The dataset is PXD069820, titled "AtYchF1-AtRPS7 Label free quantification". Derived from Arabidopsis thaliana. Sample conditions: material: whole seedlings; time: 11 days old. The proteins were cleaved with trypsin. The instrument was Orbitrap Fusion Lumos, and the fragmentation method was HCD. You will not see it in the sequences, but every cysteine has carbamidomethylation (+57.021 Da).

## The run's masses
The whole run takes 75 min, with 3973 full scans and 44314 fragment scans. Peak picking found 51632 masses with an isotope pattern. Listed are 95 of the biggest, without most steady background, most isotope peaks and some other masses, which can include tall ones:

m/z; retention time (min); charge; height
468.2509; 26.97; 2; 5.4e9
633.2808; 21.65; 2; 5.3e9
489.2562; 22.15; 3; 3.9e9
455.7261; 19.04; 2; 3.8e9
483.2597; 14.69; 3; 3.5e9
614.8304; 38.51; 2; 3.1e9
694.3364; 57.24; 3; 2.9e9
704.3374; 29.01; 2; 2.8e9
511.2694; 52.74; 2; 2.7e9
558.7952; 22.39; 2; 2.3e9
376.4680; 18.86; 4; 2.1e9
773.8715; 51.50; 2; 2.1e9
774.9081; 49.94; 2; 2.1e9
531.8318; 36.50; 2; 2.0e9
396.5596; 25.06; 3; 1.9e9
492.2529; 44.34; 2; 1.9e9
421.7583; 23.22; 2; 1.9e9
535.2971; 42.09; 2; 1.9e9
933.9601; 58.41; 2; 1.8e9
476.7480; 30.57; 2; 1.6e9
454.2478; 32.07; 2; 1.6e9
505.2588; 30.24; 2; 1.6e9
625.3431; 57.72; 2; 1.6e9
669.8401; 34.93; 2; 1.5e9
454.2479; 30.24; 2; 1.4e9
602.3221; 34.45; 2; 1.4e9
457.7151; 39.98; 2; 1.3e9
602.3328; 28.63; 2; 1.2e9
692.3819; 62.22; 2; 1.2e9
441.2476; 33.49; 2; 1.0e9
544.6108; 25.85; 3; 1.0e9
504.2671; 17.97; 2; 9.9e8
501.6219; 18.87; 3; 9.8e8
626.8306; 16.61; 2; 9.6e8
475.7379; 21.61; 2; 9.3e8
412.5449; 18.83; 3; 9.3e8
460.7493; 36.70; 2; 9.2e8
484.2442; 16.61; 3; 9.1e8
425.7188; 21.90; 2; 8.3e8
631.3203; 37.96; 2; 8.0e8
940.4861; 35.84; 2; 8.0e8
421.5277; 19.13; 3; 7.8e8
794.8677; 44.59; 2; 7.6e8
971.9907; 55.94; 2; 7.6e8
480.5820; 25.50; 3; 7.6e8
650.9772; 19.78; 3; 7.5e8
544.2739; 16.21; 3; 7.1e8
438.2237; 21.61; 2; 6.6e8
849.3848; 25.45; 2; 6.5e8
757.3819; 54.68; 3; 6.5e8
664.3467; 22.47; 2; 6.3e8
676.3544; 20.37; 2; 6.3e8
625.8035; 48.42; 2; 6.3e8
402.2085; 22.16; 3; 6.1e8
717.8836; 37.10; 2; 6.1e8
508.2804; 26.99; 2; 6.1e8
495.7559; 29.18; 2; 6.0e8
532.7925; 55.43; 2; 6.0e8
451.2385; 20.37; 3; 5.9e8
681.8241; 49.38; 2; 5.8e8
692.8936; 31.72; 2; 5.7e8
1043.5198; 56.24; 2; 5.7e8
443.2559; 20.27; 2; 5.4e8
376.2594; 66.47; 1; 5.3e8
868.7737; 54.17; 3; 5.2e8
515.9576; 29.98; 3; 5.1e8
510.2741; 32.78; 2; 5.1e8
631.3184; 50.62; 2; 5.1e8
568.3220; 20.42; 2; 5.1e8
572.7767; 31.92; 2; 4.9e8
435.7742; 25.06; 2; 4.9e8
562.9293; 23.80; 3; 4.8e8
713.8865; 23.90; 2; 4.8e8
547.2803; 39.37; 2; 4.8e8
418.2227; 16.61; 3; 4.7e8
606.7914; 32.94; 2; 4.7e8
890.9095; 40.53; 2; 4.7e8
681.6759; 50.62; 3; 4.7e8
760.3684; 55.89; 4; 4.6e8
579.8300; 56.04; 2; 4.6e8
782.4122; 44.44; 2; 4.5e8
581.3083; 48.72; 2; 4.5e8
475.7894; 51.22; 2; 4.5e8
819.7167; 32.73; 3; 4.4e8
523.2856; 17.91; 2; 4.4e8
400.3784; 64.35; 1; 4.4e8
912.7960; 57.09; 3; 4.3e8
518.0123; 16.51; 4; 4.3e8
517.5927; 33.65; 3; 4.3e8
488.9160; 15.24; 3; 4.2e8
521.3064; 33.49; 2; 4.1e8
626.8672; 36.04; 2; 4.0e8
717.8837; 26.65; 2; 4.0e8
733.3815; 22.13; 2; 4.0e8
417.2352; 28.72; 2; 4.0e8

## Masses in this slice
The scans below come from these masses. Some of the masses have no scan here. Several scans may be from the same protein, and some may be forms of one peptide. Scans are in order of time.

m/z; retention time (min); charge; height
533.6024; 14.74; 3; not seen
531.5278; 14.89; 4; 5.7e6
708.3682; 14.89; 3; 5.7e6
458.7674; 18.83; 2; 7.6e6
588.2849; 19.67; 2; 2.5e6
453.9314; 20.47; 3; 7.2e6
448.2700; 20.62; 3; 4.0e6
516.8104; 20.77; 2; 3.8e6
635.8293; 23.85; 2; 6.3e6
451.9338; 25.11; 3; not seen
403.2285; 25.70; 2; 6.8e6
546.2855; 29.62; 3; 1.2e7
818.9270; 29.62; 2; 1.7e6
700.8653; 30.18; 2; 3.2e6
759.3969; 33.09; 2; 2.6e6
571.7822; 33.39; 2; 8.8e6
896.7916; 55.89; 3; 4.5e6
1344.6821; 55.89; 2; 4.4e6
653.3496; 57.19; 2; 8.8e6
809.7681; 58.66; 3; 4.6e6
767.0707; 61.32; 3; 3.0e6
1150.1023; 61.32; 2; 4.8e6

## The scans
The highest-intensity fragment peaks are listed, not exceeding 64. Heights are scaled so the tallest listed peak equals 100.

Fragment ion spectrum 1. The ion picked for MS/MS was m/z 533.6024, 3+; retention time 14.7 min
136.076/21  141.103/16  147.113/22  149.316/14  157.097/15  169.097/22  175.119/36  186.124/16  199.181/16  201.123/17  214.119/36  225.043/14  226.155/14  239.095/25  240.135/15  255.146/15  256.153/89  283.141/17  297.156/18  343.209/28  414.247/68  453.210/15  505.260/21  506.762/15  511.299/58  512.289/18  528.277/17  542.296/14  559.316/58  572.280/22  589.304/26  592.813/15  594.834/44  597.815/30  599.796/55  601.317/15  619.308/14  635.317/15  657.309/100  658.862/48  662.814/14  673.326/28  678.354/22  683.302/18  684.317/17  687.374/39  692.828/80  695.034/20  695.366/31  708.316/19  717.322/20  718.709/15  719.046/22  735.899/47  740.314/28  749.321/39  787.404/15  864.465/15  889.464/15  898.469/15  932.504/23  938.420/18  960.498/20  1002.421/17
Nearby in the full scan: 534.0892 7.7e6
Peptide candidates:
#1 EVTPEKEAPAAEAEK - low, 60%
Protein: Patellin-1 (PATL1, Q56WK6), if the peptide is right
Labelled peaks: y1+ = 147.11, a2+ = 201.12, y12++ = 635.32

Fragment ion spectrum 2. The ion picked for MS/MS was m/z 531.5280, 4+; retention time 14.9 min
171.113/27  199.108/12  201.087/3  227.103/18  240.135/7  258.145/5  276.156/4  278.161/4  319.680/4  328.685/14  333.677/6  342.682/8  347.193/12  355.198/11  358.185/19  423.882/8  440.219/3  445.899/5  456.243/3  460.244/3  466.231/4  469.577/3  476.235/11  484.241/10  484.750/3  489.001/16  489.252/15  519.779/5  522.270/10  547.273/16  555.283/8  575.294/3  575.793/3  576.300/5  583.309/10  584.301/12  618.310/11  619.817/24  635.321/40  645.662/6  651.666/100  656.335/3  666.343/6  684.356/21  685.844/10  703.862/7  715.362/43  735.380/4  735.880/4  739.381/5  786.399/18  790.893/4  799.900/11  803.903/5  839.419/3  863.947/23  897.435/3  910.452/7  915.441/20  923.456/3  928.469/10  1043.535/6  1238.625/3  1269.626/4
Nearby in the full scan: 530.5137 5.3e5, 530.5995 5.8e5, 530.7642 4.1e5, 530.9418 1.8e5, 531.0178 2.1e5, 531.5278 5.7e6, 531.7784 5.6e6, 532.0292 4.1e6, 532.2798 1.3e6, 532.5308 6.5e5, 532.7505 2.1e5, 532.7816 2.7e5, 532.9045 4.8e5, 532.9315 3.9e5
Peptide candidates:
#1 AVPEKEVTPEKEAPAAEAEK - high, 99%
Protein: Patellin-1 (PATL1, Q56WK6)
Labelled peaks: y18+++ = 651.67, y7+ = 715.36, y12++ = 635.32, b2+ = 171.11, y16++ = 863.95, PEKEVT internal = 684.36, y9+ = 915.44, y7++ = 358.19, y8+ = 786.40, PE internal = 227.10, y5+ = 547.27, y18++++ = 489.00, y18++++ isotope = 489.25, TP internal = 199.11, y3+ = 347.19, y6+ = 618.31, y15++ = 799.90, PEK internal = 355.20, y4+ = 476.24, PEKE internal = 484.24, y17++ = 928.47, PEKEV internal = 583.31, y10++ = 522.27, y13++ = 685.84, y12+++ = 423.88, APA internal = 240.14, y10+ = 1043.54, y16+++ = 576.30, y2-H2O+ = 258.15, y12+ = 1269.63, y15-H2O++ = 790.89, y2+ = 276.16, y14++ isotope = 735.88, y14++ = 735.38, y9-H2O+ = 897.44, TPEK internal = 456.24, EA internal = 201.09

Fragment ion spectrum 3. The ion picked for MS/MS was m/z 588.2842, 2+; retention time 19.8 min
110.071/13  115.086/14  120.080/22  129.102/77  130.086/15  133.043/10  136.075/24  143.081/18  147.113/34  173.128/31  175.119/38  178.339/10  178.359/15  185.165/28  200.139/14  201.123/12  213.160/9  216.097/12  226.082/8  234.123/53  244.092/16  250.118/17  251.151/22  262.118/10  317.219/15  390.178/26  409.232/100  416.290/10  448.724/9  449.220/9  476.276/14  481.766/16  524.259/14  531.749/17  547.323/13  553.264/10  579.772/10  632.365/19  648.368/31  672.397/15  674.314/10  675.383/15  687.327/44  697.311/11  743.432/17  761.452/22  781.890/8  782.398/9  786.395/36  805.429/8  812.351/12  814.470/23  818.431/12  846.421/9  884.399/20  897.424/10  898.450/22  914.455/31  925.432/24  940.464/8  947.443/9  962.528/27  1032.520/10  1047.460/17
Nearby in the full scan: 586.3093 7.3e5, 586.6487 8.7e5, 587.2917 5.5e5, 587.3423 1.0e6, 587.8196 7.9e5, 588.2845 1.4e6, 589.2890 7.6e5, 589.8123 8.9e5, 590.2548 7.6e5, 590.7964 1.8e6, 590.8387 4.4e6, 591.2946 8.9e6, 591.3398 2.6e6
Peptide candidates:
#1 NFQVYDPHR - high, 99%
Protein: Small ribosomal subunit protein uS8my (RPS15AE, Q9M0E0)
Labelled peaks: y3+ = 409.23, a2+ = 234.12, y5+ = 687.33, y1+ = 175.12, y6+ = 786.40, y7+ = 914.46, b3+ = 390.18, immonium Y = 136.08, immonium F = 120.08, y4+ = 524.26, immonium H = 110.07, b2+ = 262.12, y7-NH3+ = 897.42, precursor-NH3++ = 579.77, y7-NH3++ = 449.22, y7-H2O++ = 448.72
Likely interfering peptide: SSSVAAPVTVEK/2 at m/z 587.82, with y1+ = 147.11, y4+ = 476.28, y6+ = 672.40, y7+ = 743.43, y8+ = 814.47

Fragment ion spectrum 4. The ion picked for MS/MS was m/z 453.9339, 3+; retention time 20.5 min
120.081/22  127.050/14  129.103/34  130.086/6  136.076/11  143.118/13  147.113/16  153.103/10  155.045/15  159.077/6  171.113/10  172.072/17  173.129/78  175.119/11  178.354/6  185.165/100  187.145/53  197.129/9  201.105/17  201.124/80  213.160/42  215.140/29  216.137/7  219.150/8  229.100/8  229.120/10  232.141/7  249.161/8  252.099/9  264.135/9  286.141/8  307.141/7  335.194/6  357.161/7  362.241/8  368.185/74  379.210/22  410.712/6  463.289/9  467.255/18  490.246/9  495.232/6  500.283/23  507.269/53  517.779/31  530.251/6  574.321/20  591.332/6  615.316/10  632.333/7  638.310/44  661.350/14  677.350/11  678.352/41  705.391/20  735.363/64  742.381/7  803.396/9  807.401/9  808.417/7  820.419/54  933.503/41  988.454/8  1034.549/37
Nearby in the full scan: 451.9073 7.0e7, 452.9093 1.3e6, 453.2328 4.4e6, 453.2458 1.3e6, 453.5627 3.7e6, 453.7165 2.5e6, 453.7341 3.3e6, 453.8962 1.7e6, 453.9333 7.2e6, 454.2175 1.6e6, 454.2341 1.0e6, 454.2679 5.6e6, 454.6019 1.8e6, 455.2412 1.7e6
Peptide candidates:
#1 IVITIDNQTSKK - high, 99%
Protein: Patellin-1 (PATL1, Q56WK6)
Labelled peaks: a2+ = 185.17, y7+ = 820.42, b2+ = 213.16, y8+ = 933.50, y9+ = 1034.55, y1-H2O+ = 129.10, y9++ = 517.78, y10++ = 574.32, y6+ = 705.39, y8++ = 467.26, y1+ = 147.11, y4+ = 463.29, y7-NH3+ = 803.40, y3+ = 362.24, y7++ = 410.71, y1-NH3+ = 130.09
Likely interfering peptide: GNPMQFGR/2 at m/z 453.72, with b2+ = 172.07, y1+ = 175.12, y2+ = 232.14, y3+ = 379.21, y4+ = 507.27, y5+ = 638.31, y6+ = 735.36

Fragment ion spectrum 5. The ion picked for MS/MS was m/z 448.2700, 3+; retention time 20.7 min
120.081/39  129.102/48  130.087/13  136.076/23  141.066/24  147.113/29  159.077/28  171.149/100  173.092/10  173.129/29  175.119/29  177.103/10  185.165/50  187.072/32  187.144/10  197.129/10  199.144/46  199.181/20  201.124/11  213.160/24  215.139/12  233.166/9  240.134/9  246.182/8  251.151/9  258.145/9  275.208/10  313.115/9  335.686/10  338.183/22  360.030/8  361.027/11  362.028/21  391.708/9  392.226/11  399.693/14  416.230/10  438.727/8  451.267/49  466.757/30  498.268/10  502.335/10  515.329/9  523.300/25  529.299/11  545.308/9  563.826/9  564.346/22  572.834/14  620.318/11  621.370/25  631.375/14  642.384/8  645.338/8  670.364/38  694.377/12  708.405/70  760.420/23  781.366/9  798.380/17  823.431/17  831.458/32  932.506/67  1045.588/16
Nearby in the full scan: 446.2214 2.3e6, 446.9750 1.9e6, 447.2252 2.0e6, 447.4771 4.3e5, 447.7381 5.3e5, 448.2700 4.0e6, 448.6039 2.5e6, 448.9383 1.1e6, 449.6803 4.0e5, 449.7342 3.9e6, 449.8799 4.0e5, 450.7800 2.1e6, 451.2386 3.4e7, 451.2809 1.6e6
Peptide candidates:
#1 VVVLTAEEVQKK - high, 99%
Protein: Patellin-1 (PATL1, Q56WK6)
Labelled peaks: a2+ = 171.15, y8+ = 932.51, y1-H2O+ = 129.10, b2+ = 199.14, y7+ = 831.46, y8++ = 466.76, y1+ = 147.11, y9++ = 523.30, y6+ = 760.42, y9+ = 1045.59, y10++ = 572.83, y5+ = 631.38, y1-NH3+ = 130.09, y7++ = 416.23, y4+ = 502.34, y2+ = 275.21, y10-H2O++ = 563.83
Likely interfering peptide: ADSGLIYR/2 at m/z 447.74, with y1+ = 175.12, b2+ = 187.07, y2+ = 338.18, y3+ = 451.27, y5+ = 621.37, y6+ = 708.41, y7+ = 823.43

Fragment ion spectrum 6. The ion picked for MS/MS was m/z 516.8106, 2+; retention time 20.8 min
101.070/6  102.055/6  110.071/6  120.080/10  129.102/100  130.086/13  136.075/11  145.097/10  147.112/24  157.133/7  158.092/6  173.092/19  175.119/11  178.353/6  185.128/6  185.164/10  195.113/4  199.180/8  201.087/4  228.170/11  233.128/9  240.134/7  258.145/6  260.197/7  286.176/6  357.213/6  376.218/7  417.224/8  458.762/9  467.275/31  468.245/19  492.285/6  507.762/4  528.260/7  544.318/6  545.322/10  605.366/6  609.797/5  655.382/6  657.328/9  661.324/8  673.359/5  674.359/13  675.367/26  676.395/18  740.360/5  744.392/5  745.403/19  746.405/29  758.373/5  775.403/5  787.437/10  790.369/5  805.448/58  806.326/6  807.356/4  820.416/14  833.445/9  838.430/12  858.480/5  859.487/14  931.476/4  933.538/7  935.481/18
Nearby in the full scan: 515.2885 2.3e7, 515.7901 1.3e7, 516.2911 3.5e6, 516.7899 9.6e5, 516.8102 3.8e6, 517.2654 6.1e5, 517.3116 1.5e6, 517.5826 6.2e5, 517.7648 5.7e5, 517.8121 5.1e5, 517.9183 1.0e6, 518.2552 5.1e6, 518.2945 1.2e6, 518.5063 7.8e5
Peptide candidates:
#1 VKEALTMLK - high, 99%
Protein: Patellin-1 (PATL1, Q56WK6)
Labelled peaks: y1-H2O+ = 129.10, y7+ = 805.45, y8++ = 467.28, y1+ = 147.11, y1-NH3+ = 130.09, b2+ = 228.17, y7-H2O+ = 787.44, y8-NH3++ = 458.76, y2+ = 260.20, y8+ = 933.54, y5+ = 605.37, immonium E = 102.06, ALT internal = 286.18, b3+ = 357.21, y4+ = 492.29

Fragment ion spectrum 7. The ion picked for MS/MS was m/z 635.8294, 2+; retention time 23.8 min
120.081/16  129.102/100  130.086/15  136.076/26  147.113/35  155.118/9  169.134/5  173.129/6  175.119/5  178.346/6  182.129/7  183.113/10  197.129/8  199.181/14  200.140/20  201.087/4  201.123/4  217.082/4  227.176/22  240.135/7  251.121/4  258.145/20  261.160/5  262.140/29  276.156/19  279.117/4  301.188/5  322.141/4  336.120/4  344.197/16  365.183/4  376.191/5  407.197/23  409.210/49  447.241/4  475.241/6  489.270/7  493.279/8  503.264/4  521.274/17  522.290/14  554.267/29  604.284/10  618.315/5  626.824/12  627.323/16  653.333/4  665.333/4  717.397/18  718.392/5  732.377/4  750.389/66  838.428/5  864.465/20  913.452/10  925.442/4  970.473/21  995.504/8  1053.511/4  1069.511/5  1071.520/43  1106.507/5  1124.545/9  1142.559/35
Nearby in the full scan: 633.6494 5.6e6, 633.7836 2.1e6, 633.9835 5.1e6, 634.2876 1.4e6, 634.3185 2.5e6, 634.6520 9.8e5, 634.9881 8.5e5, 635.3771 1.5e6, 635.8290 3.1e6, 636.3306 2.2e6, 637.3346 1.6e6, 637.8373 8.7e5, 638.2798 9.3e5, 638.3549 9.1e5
Peptide candidates:
#1 KATGYPVFMEK - high, 99%
Protein: Protein DJ-1 homolog A (DJ1A, Q9FPF0)
Labelled peaks: y1-H2O+ = 129.10, y6+ = 750.39, y9+ = 1071.52, y10+ = 1142.56, y1+ = 147.11, y4+ = 554.27, immonium Y = 136.08, y3+ = 407.20, y8+ = 970.47, b2+ = 200.14, b8+ = 864.47, y2-H2O+ = 258.15, y2+ = 276.16, b7+ = 717.40, b5+ = 521.27, immonium F = 120.08, precursor-NH3++ = 627.32, PVF internal = 344.20, y1-NH3+ = 130.09, precursor-H2O++ = 626.82, b2-NH3+ = 183.11, y7+ = 913.45, PVFME internal = 604.28, b10+ = 1124.55, b9+ = 995.50, PV internal = 197.13, a5+ = 493.28, b2-H2O+ = 182.13, PVFM internal = 475.24, b3+ = 301.19, PV-CO internal = 169.13, b5-H2O+ = 503.26, TGY internal = 322.14, y6-H2O+ = 732.38, y9-H2O+ = 1053.51, FM internal = 279.12, y5+ = 653.33, FM-CO internal = 251.12

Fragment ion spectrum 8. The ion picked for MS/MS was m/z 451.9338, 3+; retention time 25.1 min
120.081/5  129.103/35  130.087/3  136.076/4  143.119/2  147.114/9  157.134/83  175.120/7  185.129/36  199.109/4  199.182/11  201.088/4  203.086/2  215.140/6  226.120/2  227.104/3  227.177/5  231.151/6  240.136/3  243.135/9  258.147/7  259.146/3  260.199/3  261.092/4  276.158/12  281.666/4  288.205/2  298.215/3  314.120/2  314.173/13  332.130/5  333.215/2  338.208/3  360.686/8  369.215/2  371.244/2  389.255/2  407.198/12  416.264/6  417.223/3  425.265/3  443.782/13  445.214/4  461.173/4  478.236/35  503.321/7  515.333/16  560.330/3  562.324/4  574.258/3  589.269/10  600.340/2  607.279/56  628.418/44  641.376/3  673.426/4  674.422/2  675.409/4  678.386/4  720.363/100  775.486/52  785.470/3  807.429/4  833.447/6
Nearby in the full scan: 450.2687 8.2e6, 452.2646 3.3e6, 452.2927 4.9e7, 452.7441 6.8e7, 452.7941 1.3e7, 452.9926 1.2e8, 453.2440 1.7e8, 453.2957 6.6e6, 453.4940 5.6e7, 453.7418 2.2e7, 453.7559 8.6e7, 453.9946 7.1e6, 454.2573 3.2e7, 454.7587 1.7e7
Peptide candidates: no confident match
Part of the spectrum fits: KFLVQLR/2 at m/z 452.29, with y1+ = 175.12, y2+ = 288.21, b3+ = 389.26, y3+ = 416.26, y4+ = 515.33, y5+ = 628.42, y6+ = 775.49

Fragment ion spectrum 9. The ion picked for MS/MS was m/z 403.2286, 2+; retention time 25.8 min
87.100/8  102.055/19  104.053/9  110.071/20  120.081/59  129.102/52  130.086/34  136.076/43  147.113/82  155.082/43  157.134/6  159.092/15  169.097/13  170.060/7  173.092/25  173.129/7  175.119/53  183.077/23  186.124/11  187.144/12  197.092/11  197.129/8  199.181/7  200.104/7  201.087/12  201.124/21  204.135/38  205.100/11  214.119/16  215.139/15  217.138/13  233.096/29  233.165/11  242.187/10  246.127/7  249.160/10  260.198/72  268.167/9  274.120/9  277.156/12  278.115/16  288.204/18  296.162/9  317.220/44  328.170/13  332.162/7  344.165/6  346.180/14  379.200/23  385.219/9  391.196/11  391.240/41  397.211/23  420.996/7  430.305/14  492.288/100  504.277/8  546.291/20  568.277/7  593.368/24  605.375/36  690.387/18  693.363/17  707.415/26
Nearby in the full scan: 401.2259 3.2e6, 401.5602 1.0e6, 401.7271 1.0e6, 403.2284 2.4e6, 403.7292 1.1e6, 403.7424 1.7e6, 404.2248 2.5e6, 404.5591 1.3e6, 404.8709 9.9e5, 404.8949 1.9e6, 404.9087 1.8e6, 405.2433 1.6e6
Against scan 6, the neutral mass is about 227.16 Da lighter. The peaks in common include that scan's y1+, y2+, y4+ and y5+.
Peptide candidates:
#1 EALTMLK - high, 98%
Protein: Patellin-1 (PATL1, Q56WK6)
Labelled peaks: y4+ = 492.29, y1+ = 147.11, y2+ = 260.20, y1-H2O+ = 129.10, y3+ = 391.24, y5+ = 605.38, y1-NH3+ = 130.09, a2+ = 173.09, b2-H2O+ = 183.08, b4-H2O+ = 397.21, a1+ = 102.06, LTM internal = 346.18, LTM-H2O internal = 328.17, b2+ = 201.09, y2-H2O+ = 242.19, b3-H2O+ = 296.16, immonium M = 104.05

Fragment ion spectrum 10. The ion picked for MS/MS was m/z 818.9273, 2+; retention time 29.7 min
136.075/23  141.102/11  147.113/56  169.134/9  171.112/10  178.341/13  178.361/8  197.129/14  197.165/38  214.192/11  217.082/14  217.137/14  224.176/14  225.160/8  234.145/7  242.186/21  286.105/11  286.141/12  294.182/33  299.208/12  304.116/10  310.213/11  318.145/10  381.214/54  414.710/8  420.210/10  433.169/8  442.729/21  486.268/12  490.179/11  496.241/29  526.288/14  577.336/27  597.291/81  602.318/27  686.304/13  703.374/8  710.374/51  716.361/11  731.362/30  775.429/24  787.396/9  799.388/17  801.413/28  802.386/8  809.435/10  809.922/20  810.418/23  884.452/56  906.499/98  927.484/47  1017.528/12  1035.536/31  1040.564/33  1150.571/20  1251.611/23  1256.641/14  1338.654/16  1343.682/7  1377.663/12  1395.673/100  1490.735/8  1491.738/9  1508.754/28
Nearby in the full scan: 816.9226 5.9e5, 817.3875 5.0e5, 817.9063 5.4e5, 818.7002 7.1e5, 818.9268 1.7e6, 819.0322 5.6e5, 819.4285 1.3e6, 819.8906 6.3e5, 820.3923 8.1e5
Peptide candidates:
#1 KIGSTDEPVITDSFK - high, 99%
Protein: Patellin-1 (PATL1, Q56WK6)
Labelled peaks: y13+ = 1395.67, y8+ = 906.50, y5+ = 597.29, y1+ = 147.11, y3+ = 381.21, y6+ = 710.37, b9+ = 927.48, y2+ = 294.18, b10+ = 1040.56, y9+ = 1035.54, b7+ = 731.36, y4+ = 496.24, y14+ = 1508.75, b6+ = 602.32, y11+ = 1251.61, precursor-NH3++ = 810.42, b2+ = 242.19, precursor-H2O++ = 809.92, y10+ = 1150.57, y12+ = 1338.65, b12+ = 1256.64, PVITD internal = 526.29, TD internal = 217.08, PV internal = 197.13, b2-H2O+ = 224.18, y9-H2O+ = 1017.53, y13-H2O+ = 1377.66, b3+ = 299.21, a2+ = 214.19, PVI internal = 310.21, STD-H2O internal = 286.11, STD internal = 304.12, y7+ = 809.44, IG internal = 171.11, y14-NH3+ = 1491.74, PV-CO internal = 169.13, b2-NH3+ = 225.16, b8++ = 414.71, b14+ = 1490.74, b13+ = 1343.68

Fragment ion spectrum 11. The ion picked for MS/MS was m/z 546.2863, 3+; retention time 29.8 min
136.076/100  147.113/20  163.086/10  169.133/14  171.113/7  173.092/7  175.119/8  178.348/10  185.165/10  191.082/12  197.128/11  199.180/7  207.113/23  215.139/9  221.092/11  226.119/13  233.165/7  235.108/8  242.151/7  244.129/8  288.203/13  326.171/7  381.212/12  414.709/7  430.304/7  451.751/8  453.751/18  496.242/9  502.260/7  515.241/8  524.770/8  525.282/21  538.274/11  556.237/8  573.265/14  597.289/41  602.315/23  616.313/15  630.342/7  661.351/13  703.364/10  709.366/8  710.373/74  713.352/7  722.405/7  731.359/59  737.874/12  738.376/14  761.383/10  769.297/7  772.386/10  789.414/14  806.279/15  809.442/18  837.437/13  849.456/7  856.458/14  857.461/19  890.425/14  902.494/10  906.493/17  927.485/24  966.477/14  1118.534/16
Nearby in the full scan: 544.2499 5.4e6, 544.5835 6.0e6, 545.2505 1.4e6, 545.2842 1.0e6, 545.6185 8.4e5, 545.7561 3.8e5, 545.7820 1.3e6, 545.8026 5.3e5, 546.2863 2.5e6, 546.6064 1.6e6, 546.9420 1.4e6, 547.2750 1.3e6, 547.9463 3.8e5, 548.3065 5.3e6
The same neutral mass as scan 10, at another charge and at about the same time. Shared peaks include scan 10's b9+, y1+, y3+, y4+, y5+, y6+, y7+ and y8+.
Peptide candidates:
#1 KIGSTDEPVITDSFK - high, 99%
Protein: Patellin-1 (PATL1, Q56WK6)
Labelled peaks: y6+ = 710.37, b7+ = 731.36, y5+ = 597.29, b9+ = 927.49, b6+ = 602.32, y1+ = 147.11, y8++ = 453.75, y7+ = 809.44, y8+ = 906.49, y3+ = 381.21, a7+ = 703.36, y4+ = 496.24, b7-H2O+ = 713.35, b8++ = 414.71, EPV internal = 326.17

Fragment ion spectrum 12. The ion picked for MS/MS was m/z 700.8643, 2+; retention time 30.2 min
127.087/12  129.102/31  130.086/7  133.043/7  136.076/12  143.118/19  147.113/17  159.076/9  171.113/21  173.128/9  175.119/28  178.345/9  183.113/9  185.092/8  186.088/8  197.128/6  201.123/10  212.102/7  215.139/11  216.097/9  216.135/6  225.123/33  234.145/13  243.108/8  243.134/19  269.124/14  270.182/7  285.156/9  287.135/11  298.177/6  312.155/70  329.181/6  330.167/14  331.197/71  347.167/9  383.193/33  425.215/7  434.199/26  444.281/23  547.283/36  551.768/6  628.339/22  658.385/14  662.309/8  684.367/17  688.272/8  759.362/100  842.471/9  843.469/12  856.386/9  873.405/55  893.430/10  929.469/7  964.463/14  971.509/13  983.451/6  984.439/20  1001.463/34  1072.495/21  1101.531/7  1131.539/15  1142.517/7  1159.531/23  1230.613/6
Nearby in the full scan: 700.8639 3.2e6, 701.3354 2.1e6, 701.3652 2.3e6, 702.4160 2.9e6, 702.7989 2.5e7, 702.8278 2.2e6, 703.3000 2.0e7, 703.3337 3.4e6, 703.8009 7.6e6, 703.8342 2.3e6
Peptide candidates:
#1 GLVCENANVLPSK - high, 99%
Protein: Outer envelope protein 80, chloroplastic (OEP80, Q9C5J8)
Labelled peaks: y3+ = 331.20, y1-H2O+ = 129.10, y4+ = 444.28, b2+ = 171.11, a2+ = 143.12, y1+ = 147.11, y10+ = 1131.54, y2+ = 234.15, y9+ = 971.51, y8+ = 842.47, ANV internal = 285.16, y1-NH3+ = 130.09, b3+ = 270.18, immonium C(cam) = 133.04, y11+ = 1230.61, y2-H2O+ = 216.14, LPS internal = 298.18

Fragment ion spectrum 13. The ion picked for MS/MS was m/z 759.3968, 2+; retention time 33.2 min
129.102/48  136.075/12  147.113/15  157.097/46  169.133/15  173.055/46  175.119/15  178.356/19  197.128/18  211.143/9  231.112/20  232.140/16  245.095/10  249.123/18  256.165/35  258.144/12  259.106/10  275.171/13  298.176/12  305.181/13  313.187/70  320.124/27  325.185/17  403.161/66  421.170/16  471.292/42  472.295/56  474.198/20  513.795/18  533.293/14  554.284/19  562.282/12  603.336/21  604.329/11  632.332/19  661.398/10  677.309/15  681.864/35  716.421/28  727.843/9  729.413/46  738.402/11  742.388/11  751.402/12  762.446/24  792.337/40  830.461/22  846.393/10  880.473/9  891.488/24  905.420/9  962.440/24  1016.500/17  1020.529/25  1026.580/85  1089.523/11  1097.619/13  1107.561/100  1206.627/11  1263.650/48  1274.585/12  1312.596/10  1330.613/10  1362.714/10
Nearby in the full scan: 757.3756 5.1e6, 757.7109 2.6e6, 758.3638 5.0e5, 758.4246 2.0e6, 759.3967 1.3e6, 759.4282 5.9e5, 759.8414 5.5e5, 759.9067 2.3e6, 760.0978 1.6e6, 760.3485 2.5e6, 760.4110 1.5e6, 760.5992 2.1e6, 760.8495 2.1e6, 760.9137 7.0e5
Peptide candidates:
#1 [Carbamyl]-EFTAPVTPVKEEK - fairly high, 85%
Protein: Patellin-1 (PATL1, Q56WK6)
Labelled peaks: y9+ = 1026.58, b3-H2O+ = 403.16, y1-H2O+ = 129.10, b1+ = 173.06, y6+ = 729.41, b2+ = 320.12, y7+ = 830.46, b4-H2O+ = 474.20, y9++ = 513.80, b3+ = 421.17, y1+ = 147.11, y4+ = 533.29, y10+ = 1097.62, PVT internal = 298.18, y2-H2O+ = 258.14

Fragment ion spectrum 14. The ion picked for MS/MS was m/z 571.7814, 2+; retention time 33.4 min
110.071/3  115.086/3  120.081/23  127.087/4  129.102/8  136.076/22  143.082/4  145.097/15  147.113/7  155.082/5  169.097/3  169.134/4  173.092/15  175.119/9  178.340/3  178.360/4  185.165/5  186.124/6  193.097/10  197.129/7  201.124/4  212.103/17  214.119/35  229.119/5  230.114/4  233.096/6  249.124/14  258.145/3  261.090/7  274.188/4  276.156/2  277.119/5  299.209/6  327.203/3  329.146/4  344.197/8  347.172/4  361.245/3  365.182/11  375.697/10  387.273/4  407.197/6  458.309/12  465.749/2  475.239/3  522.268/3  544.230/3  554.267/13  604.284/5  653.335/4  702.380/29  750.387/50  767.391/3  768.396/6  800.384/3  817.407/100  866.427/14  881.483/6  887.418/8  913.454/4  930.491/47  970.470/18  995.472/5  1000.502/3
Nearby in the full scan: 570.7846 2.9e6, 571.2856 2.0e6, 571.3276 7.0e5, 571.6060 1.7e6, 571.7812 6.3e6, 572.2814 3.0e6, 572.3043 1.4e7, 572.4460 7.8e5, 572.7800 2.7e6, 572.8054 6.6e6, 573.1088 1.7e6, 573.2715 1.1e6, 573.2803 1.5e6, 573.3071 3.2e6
Relative to scan 7, this peptide measures about 128.10 Da lighter. Shared peaks include scan 7's y1+, y2+, y3+, y4+, y5+, y6+, y7+ and y8+. Moved by the same mass: that scan's b3+ to 173.09 (b2+ here).
Peptide candidates:
#1 ATGYPVFMEK - high, 99%
Protein: Protein DJ-1 homolog A (DJ1A, Q9FPF0)
Labelled peaks: y6+ = 750.39, immonium F = 120.08, immonium Y = 136.08, y8+ = 970.47, b3-H2O+ = 212.10, b2+ = 173.09, a2+ = 145.10, y4+ = 554.27, y6++ = 375.70, y1-H2O+ = 129.10, PVF internal = 344.20, y1+ = 147.11, y3+ = 407.20, PVFME internal = 604.28, b2-H2O+ = 155.08, b3+ = 230.11, y7+ = 913.45, y5+ = 653.34, PVFM internal = 475.24, y2-H2O+ = 258.15, y2+ = 276.16
Likely interfering peptide: GGVIDEDALVR/2 at m/z 572.30, with y1+ = 175.12, b3+ = 214.12, y2+ = 274.19, b4+ = 327.20, y3+ = 387.27, y4+ = 458.31, y6+ = 702.38, y7+ = 817.41, y8+ = 930.49

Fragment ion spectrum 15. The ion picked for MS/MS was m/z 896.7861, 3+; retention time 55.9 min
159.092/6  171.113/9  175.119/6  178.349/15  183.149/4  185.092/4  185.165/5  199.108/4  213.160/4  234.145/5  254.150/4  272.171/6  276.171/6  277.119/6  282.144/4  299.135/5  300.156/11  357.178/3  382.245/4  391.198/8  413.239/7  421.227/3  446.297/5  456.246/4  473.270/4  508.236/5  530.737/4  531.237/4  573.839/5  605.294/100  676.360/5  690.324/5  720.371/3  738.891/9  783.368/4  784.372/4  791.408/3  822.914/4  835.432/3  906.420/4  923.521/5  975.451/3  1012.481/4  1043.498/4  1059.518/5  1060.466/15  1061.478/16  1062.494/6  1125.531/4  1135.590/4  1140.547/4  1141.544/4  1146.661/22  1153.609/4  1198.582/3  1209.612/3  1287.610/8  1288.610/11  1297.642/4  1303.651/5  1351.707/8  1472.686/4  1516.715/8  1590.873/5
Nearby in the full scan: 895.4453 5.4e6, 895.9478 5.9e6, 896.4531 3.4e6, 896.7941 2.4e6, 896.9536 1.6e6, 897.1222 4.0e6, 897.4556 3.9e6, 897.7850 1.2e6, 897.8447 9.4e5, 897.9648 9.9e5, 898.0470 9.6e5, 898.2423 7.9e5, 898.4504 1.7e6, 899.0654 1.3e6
Peptide candidates:
#1 VLGADVSYGAQFEPTTEGSYAVIVSK - fairly high, 90%
Protein: Patellin-1 (PATL1, Q56WK6)
Labelled peaks: y13+ = 1351.71, y2+ = 234.15, y9+ = 923.52, y13++ = 676.36, a2+ = 185.17, y4+ = 446.30, y11+ = 1153.61, b2+ = 213.16, b5+ = 456.25

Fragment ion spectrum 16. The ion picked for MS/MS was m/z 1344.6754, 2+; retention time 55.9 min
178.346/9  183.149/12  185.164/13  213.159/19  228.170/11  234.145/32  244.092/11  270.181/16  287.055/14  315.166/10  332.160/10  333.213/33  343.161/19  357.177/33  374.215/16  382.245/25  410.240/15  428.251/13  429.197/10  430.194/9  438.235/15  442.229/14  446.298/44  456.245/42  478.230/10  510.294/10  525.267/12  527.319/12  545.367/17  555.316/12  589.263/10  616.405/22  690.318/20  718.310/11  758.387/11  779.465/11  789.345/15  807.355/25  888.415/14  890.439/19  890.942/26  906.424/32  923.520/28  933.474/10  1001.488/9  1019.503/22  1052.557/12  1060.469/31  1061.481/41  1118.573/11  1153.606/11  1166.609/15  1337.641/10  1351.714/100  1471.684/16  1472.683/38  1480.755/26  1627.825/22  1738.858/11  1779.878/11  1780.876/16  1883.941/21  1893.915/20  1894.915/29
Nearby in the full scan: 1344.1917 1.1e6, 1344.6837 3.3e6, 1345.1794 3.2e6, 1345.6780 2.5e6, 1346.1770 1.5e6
Same neutral mass as scan 15, at another charge and at about the same time. Recurring here: scan 15's b2+, b5+, y2+, y4+, y9+, y11+ and y13+.
Peptide candidates:
#1 VLGADVSYGAQFEPTTEGSYAVIVSK - high, 99%
Protein: Patellin-1 (PATL1, Q56WK6)
Labelled peaks: y13+ = 1351.71, y4+ = 446.30, b5+ = 456.25, y3+ = 333.21, LGAD internal = 357.18, y2+ = 234.15, y9+ = 923.52, y14+ = 1480.76, y15+ = 1627.83, y6+ = 616.41, y18+ = 1883.94, GADV internal = 343.16, b2+ = 213.16, y5+ = 545.37, b3+ = 270.18, b5-H2O+ = 438.24, a5+ = 428.25, a2+ = 185.16, y10+ = 1052.56, a6+ = 527.32, b6+ = 555.32, y16-NH3+ = 1738.86, y11+ = 1153.61, y7+ = 779.47, GAD internal = 244.09, EPTT internal = 429.20, b10+ = 933.47, b13+ = 1337.64

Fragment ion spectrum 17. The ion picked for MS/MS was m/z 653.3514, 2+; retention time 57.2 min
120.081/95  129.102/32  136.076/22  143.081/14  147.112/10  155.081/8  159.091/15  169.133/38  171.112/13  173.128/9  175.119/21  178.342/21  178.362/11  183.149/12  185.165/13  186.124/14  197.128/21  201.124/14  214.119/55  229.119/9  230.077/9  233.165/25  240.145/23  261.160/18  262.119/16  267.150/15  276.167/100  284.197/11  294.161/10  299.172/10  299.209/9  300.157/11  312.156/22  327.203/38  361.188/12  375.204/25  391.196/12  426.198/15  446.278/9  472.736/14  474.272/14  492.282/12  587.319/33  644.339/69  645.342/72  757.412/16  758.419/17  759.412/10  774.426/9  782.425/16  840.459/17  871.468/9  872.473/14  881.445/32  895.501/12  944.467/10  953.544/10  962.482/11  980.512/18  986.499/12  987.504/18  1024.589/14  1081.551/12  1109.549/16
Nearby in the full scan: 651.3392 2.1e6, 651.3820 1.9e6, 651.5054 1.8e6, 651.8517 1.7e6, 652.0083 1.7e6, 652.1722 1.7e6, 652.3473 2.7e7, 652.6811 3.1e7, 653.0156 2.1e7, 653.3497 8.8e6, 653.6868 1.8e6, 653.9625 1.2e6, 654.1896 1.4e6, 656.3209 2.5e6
Peptide candidates: none found
Part of the spectrum fits: IFNVLGEPVDNLGPVDTR/3 at m/z 652.35, with y1+ = 175.12, b2+ = 261.16, y2+ = 276.17, b3+ = 375.20, y3+ = 391.20, b4+ = 474.27, y5+ = 587.32, y6+ = 644.34, y8+ = 871.47

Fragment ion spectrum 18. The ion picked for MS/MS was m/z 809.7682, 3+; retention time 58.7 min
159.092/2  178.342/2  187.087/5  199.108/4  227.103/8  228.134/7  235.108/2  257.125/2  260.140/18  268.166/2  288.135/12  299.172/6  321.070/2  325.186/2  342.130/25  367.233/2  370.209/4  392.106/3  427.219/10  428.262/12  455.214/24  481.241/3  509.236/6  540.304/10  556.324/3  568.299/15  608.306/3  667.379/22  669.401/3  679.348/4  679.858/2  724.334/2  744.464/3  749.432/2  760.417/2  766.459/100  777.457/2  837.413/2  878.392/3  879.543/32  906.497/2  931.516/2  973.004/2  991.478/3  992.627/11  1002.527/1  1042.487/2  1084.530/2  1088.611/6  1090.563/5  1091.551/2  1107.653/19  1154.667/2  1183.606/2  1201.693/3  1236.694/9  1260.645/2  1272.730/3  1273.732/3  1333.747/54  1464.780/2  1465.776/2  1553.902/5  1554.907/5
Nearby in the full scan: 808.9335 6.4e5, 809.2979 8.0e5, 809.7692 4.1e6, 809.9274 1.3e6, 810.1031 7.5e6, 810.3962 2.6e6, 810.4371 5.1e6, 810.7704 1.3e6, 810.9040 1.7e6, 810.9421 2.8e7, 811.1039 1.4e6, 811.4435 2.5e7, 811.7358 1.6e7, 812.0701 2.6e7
Peptide candidates:
#1 LNAAICCAPALALGTWGLLEGKK - fairly high, 90%
Protein: Protein DJ-1 homolog A (DJ1A, Q9FPF0)
Labelled peaks: b2+ = 228.13, b3+ = 299.17, y10+ = 1088.61, y15+ isotope = 1554.91, y15+ = 1553.90, b4+ = 370.21, y7+ = 744.46, y11+ = 1201.69, y12+ isotope = 1273.73, y12+ = 1272.73, immonium W = 159.09, y15++ = 777.46, y18++ = 973.00, b10+ = 1042.49

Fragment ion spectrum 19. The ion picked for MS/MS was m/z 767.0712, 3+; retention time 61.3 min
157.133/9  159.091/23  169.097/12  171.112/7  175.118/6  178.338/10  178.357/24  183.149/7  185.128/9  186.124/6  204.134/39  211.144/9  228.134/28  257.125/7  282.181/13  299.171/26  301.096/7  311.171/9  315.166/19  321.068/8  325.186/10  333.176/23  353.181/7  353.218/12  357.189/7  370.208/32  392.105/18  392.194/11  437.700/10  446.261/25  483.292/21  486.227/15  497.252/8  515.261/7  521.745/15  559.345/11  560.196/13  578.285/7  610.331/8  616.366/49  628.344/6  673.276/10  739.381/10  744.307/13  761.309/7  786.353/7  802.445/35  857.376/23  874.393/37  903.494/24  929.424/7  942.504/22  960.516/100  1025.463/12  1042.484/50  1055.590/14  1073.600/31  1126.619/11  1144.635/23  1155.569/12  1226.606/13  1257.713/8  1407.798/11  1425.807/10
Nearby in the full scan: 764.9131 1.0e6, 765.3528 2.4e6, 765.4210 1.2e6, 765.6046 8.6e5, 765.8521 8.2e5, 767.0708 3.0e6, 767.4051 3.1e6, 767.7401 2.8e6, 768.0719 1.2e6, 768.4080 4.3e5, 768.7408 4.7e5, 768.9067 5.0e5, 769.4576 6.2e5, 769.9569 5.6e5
Against scan 18, the neutral mass is about 128.09 Da lighter. The peaks in common include scan 18's b2+, b3+, b4+ and b10+. Moved by the same mass: scan 18's y7+ to 616.37 (y6+ here), y10+ to 960.52 (y9+ here), y11+ to 1073.60 (y10+ here), y12+ to 1144.64 (y11+ here), y15+ to 1425.81 (y14+ here).
Peptide candidates:
#1 LNAAICCAPALALGTWGLLEGK - high, 99%
Protein: Protein DJ-1 homolog A (DJ1A, Q9FPF0)
Labelled peaks: y9+ = 960.52, b10+ = 1042.48, y6+ = 616.37, y2+ = 204.13, b8+ = 874.39, y7+ = 802.45, b4+ = 370.21, y10+ = 1073.60, b2+ = 228.13, b3+ = 299.17, y4+ = 446.26, y8+ = 903.49, immonium W = 159.09, y3+ = 333.18, y11+ = 1144.64, y9-H2O+ = 942.50, b5+ = 483.29, y3-H2O+ = 315.17, CCA internal = 392.11, y10-H2O+ = 1055.59, PAL internal = 282.18, b12+ = 1226.61, APAL internal = 353.22, AP internal = 169.10, b10-NH3+ = 1025.46, b11+ = 1155.57, y5+ = 559.35, y11-H2O+ = 1126.62, y14-H2O+ = 1407.80, y14+ = 1425.81, AI-CO internal = 157.13, AI internal = 185.13, y12+ = 1257.71, CC internal = 321.07, NAA internal = 257.13, b4-NH3+ = 353.18, LG internal = 171.11, WGL internal = 357.19, y2-H2O+ = 186.12

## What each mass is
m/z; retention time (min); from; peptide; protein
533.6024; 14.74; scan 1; EVTPEKEAPAAEAEK (uncertain); PATL1, if the peptide is right
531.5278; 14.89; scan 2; AVPEKEVTPEKEAPAAEAEK; PATL1
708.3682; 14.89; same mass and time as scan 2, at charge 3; AVPEKEVTPEKEAPAAEAEK; PATL1
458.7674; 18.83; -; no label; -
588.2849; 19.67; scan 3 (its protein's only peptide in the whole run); NFQVYDPHR; RPS15AE (rests on one peptide)
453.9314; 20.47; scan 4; IVITIDNQTSKK; PATL1
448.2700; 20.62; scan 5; VVVLTAEEVQKK; PATL1
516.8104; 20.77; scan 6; VKEALTMLK; PATL1
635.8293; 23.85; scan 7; KATGYPVFMEK; DJ1A
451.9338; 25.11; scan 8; no label; -
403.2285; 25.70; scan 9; EALTMLK; PATL1
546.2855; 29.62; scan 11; KIGSTDEPVITDSFK; PATL1
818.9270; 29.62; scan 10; KIGSTDEPVITDSFK; PATL1
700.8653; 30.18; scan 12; GLVCENANVLPSK; OEP80
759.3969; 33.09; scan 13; [Carbamyl]-EFTAPVTPVKEEK; PATL1
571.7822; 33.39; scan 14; ATGYPVFMEK; DJ1A
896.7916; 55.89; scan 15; VLGADVSYGAQFEPTTEGSYAVIVSK; PATL1
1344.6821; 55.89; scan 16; VLGADVSYGAQFEPTTEGSYAVIVSK; PATL1
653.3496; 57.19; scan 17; no label; -
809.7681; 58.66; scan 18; LNAAICCAPALALGTWGLLEGKK; DJ1A
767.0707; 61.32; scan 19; LNAAICCAPALALGTWGLLEGK; DJ1A
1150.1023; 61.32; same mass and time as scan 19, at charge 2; LNAAICCAPALALGTWGLLEGK; DJ1A

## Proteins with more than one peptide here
- Scans 2, 4, 5, 6, 9, 10, 11, 13, 15 and 16: 8 peptides of Patellin-1 (PATL1, Q56WK6). These scans cover residues 49-68, 84-95, 112-124, 270-278, 503-528, 531-545 and 552-563 of its 573 residues. Scan 1 may belong here too.
- Scans 7, 14, 18 and 19: 4 peptides of Protein DJ-1 homolog A (DJ1A, Q9FPF0). These scans cover residues 102-134 of its 392 residues.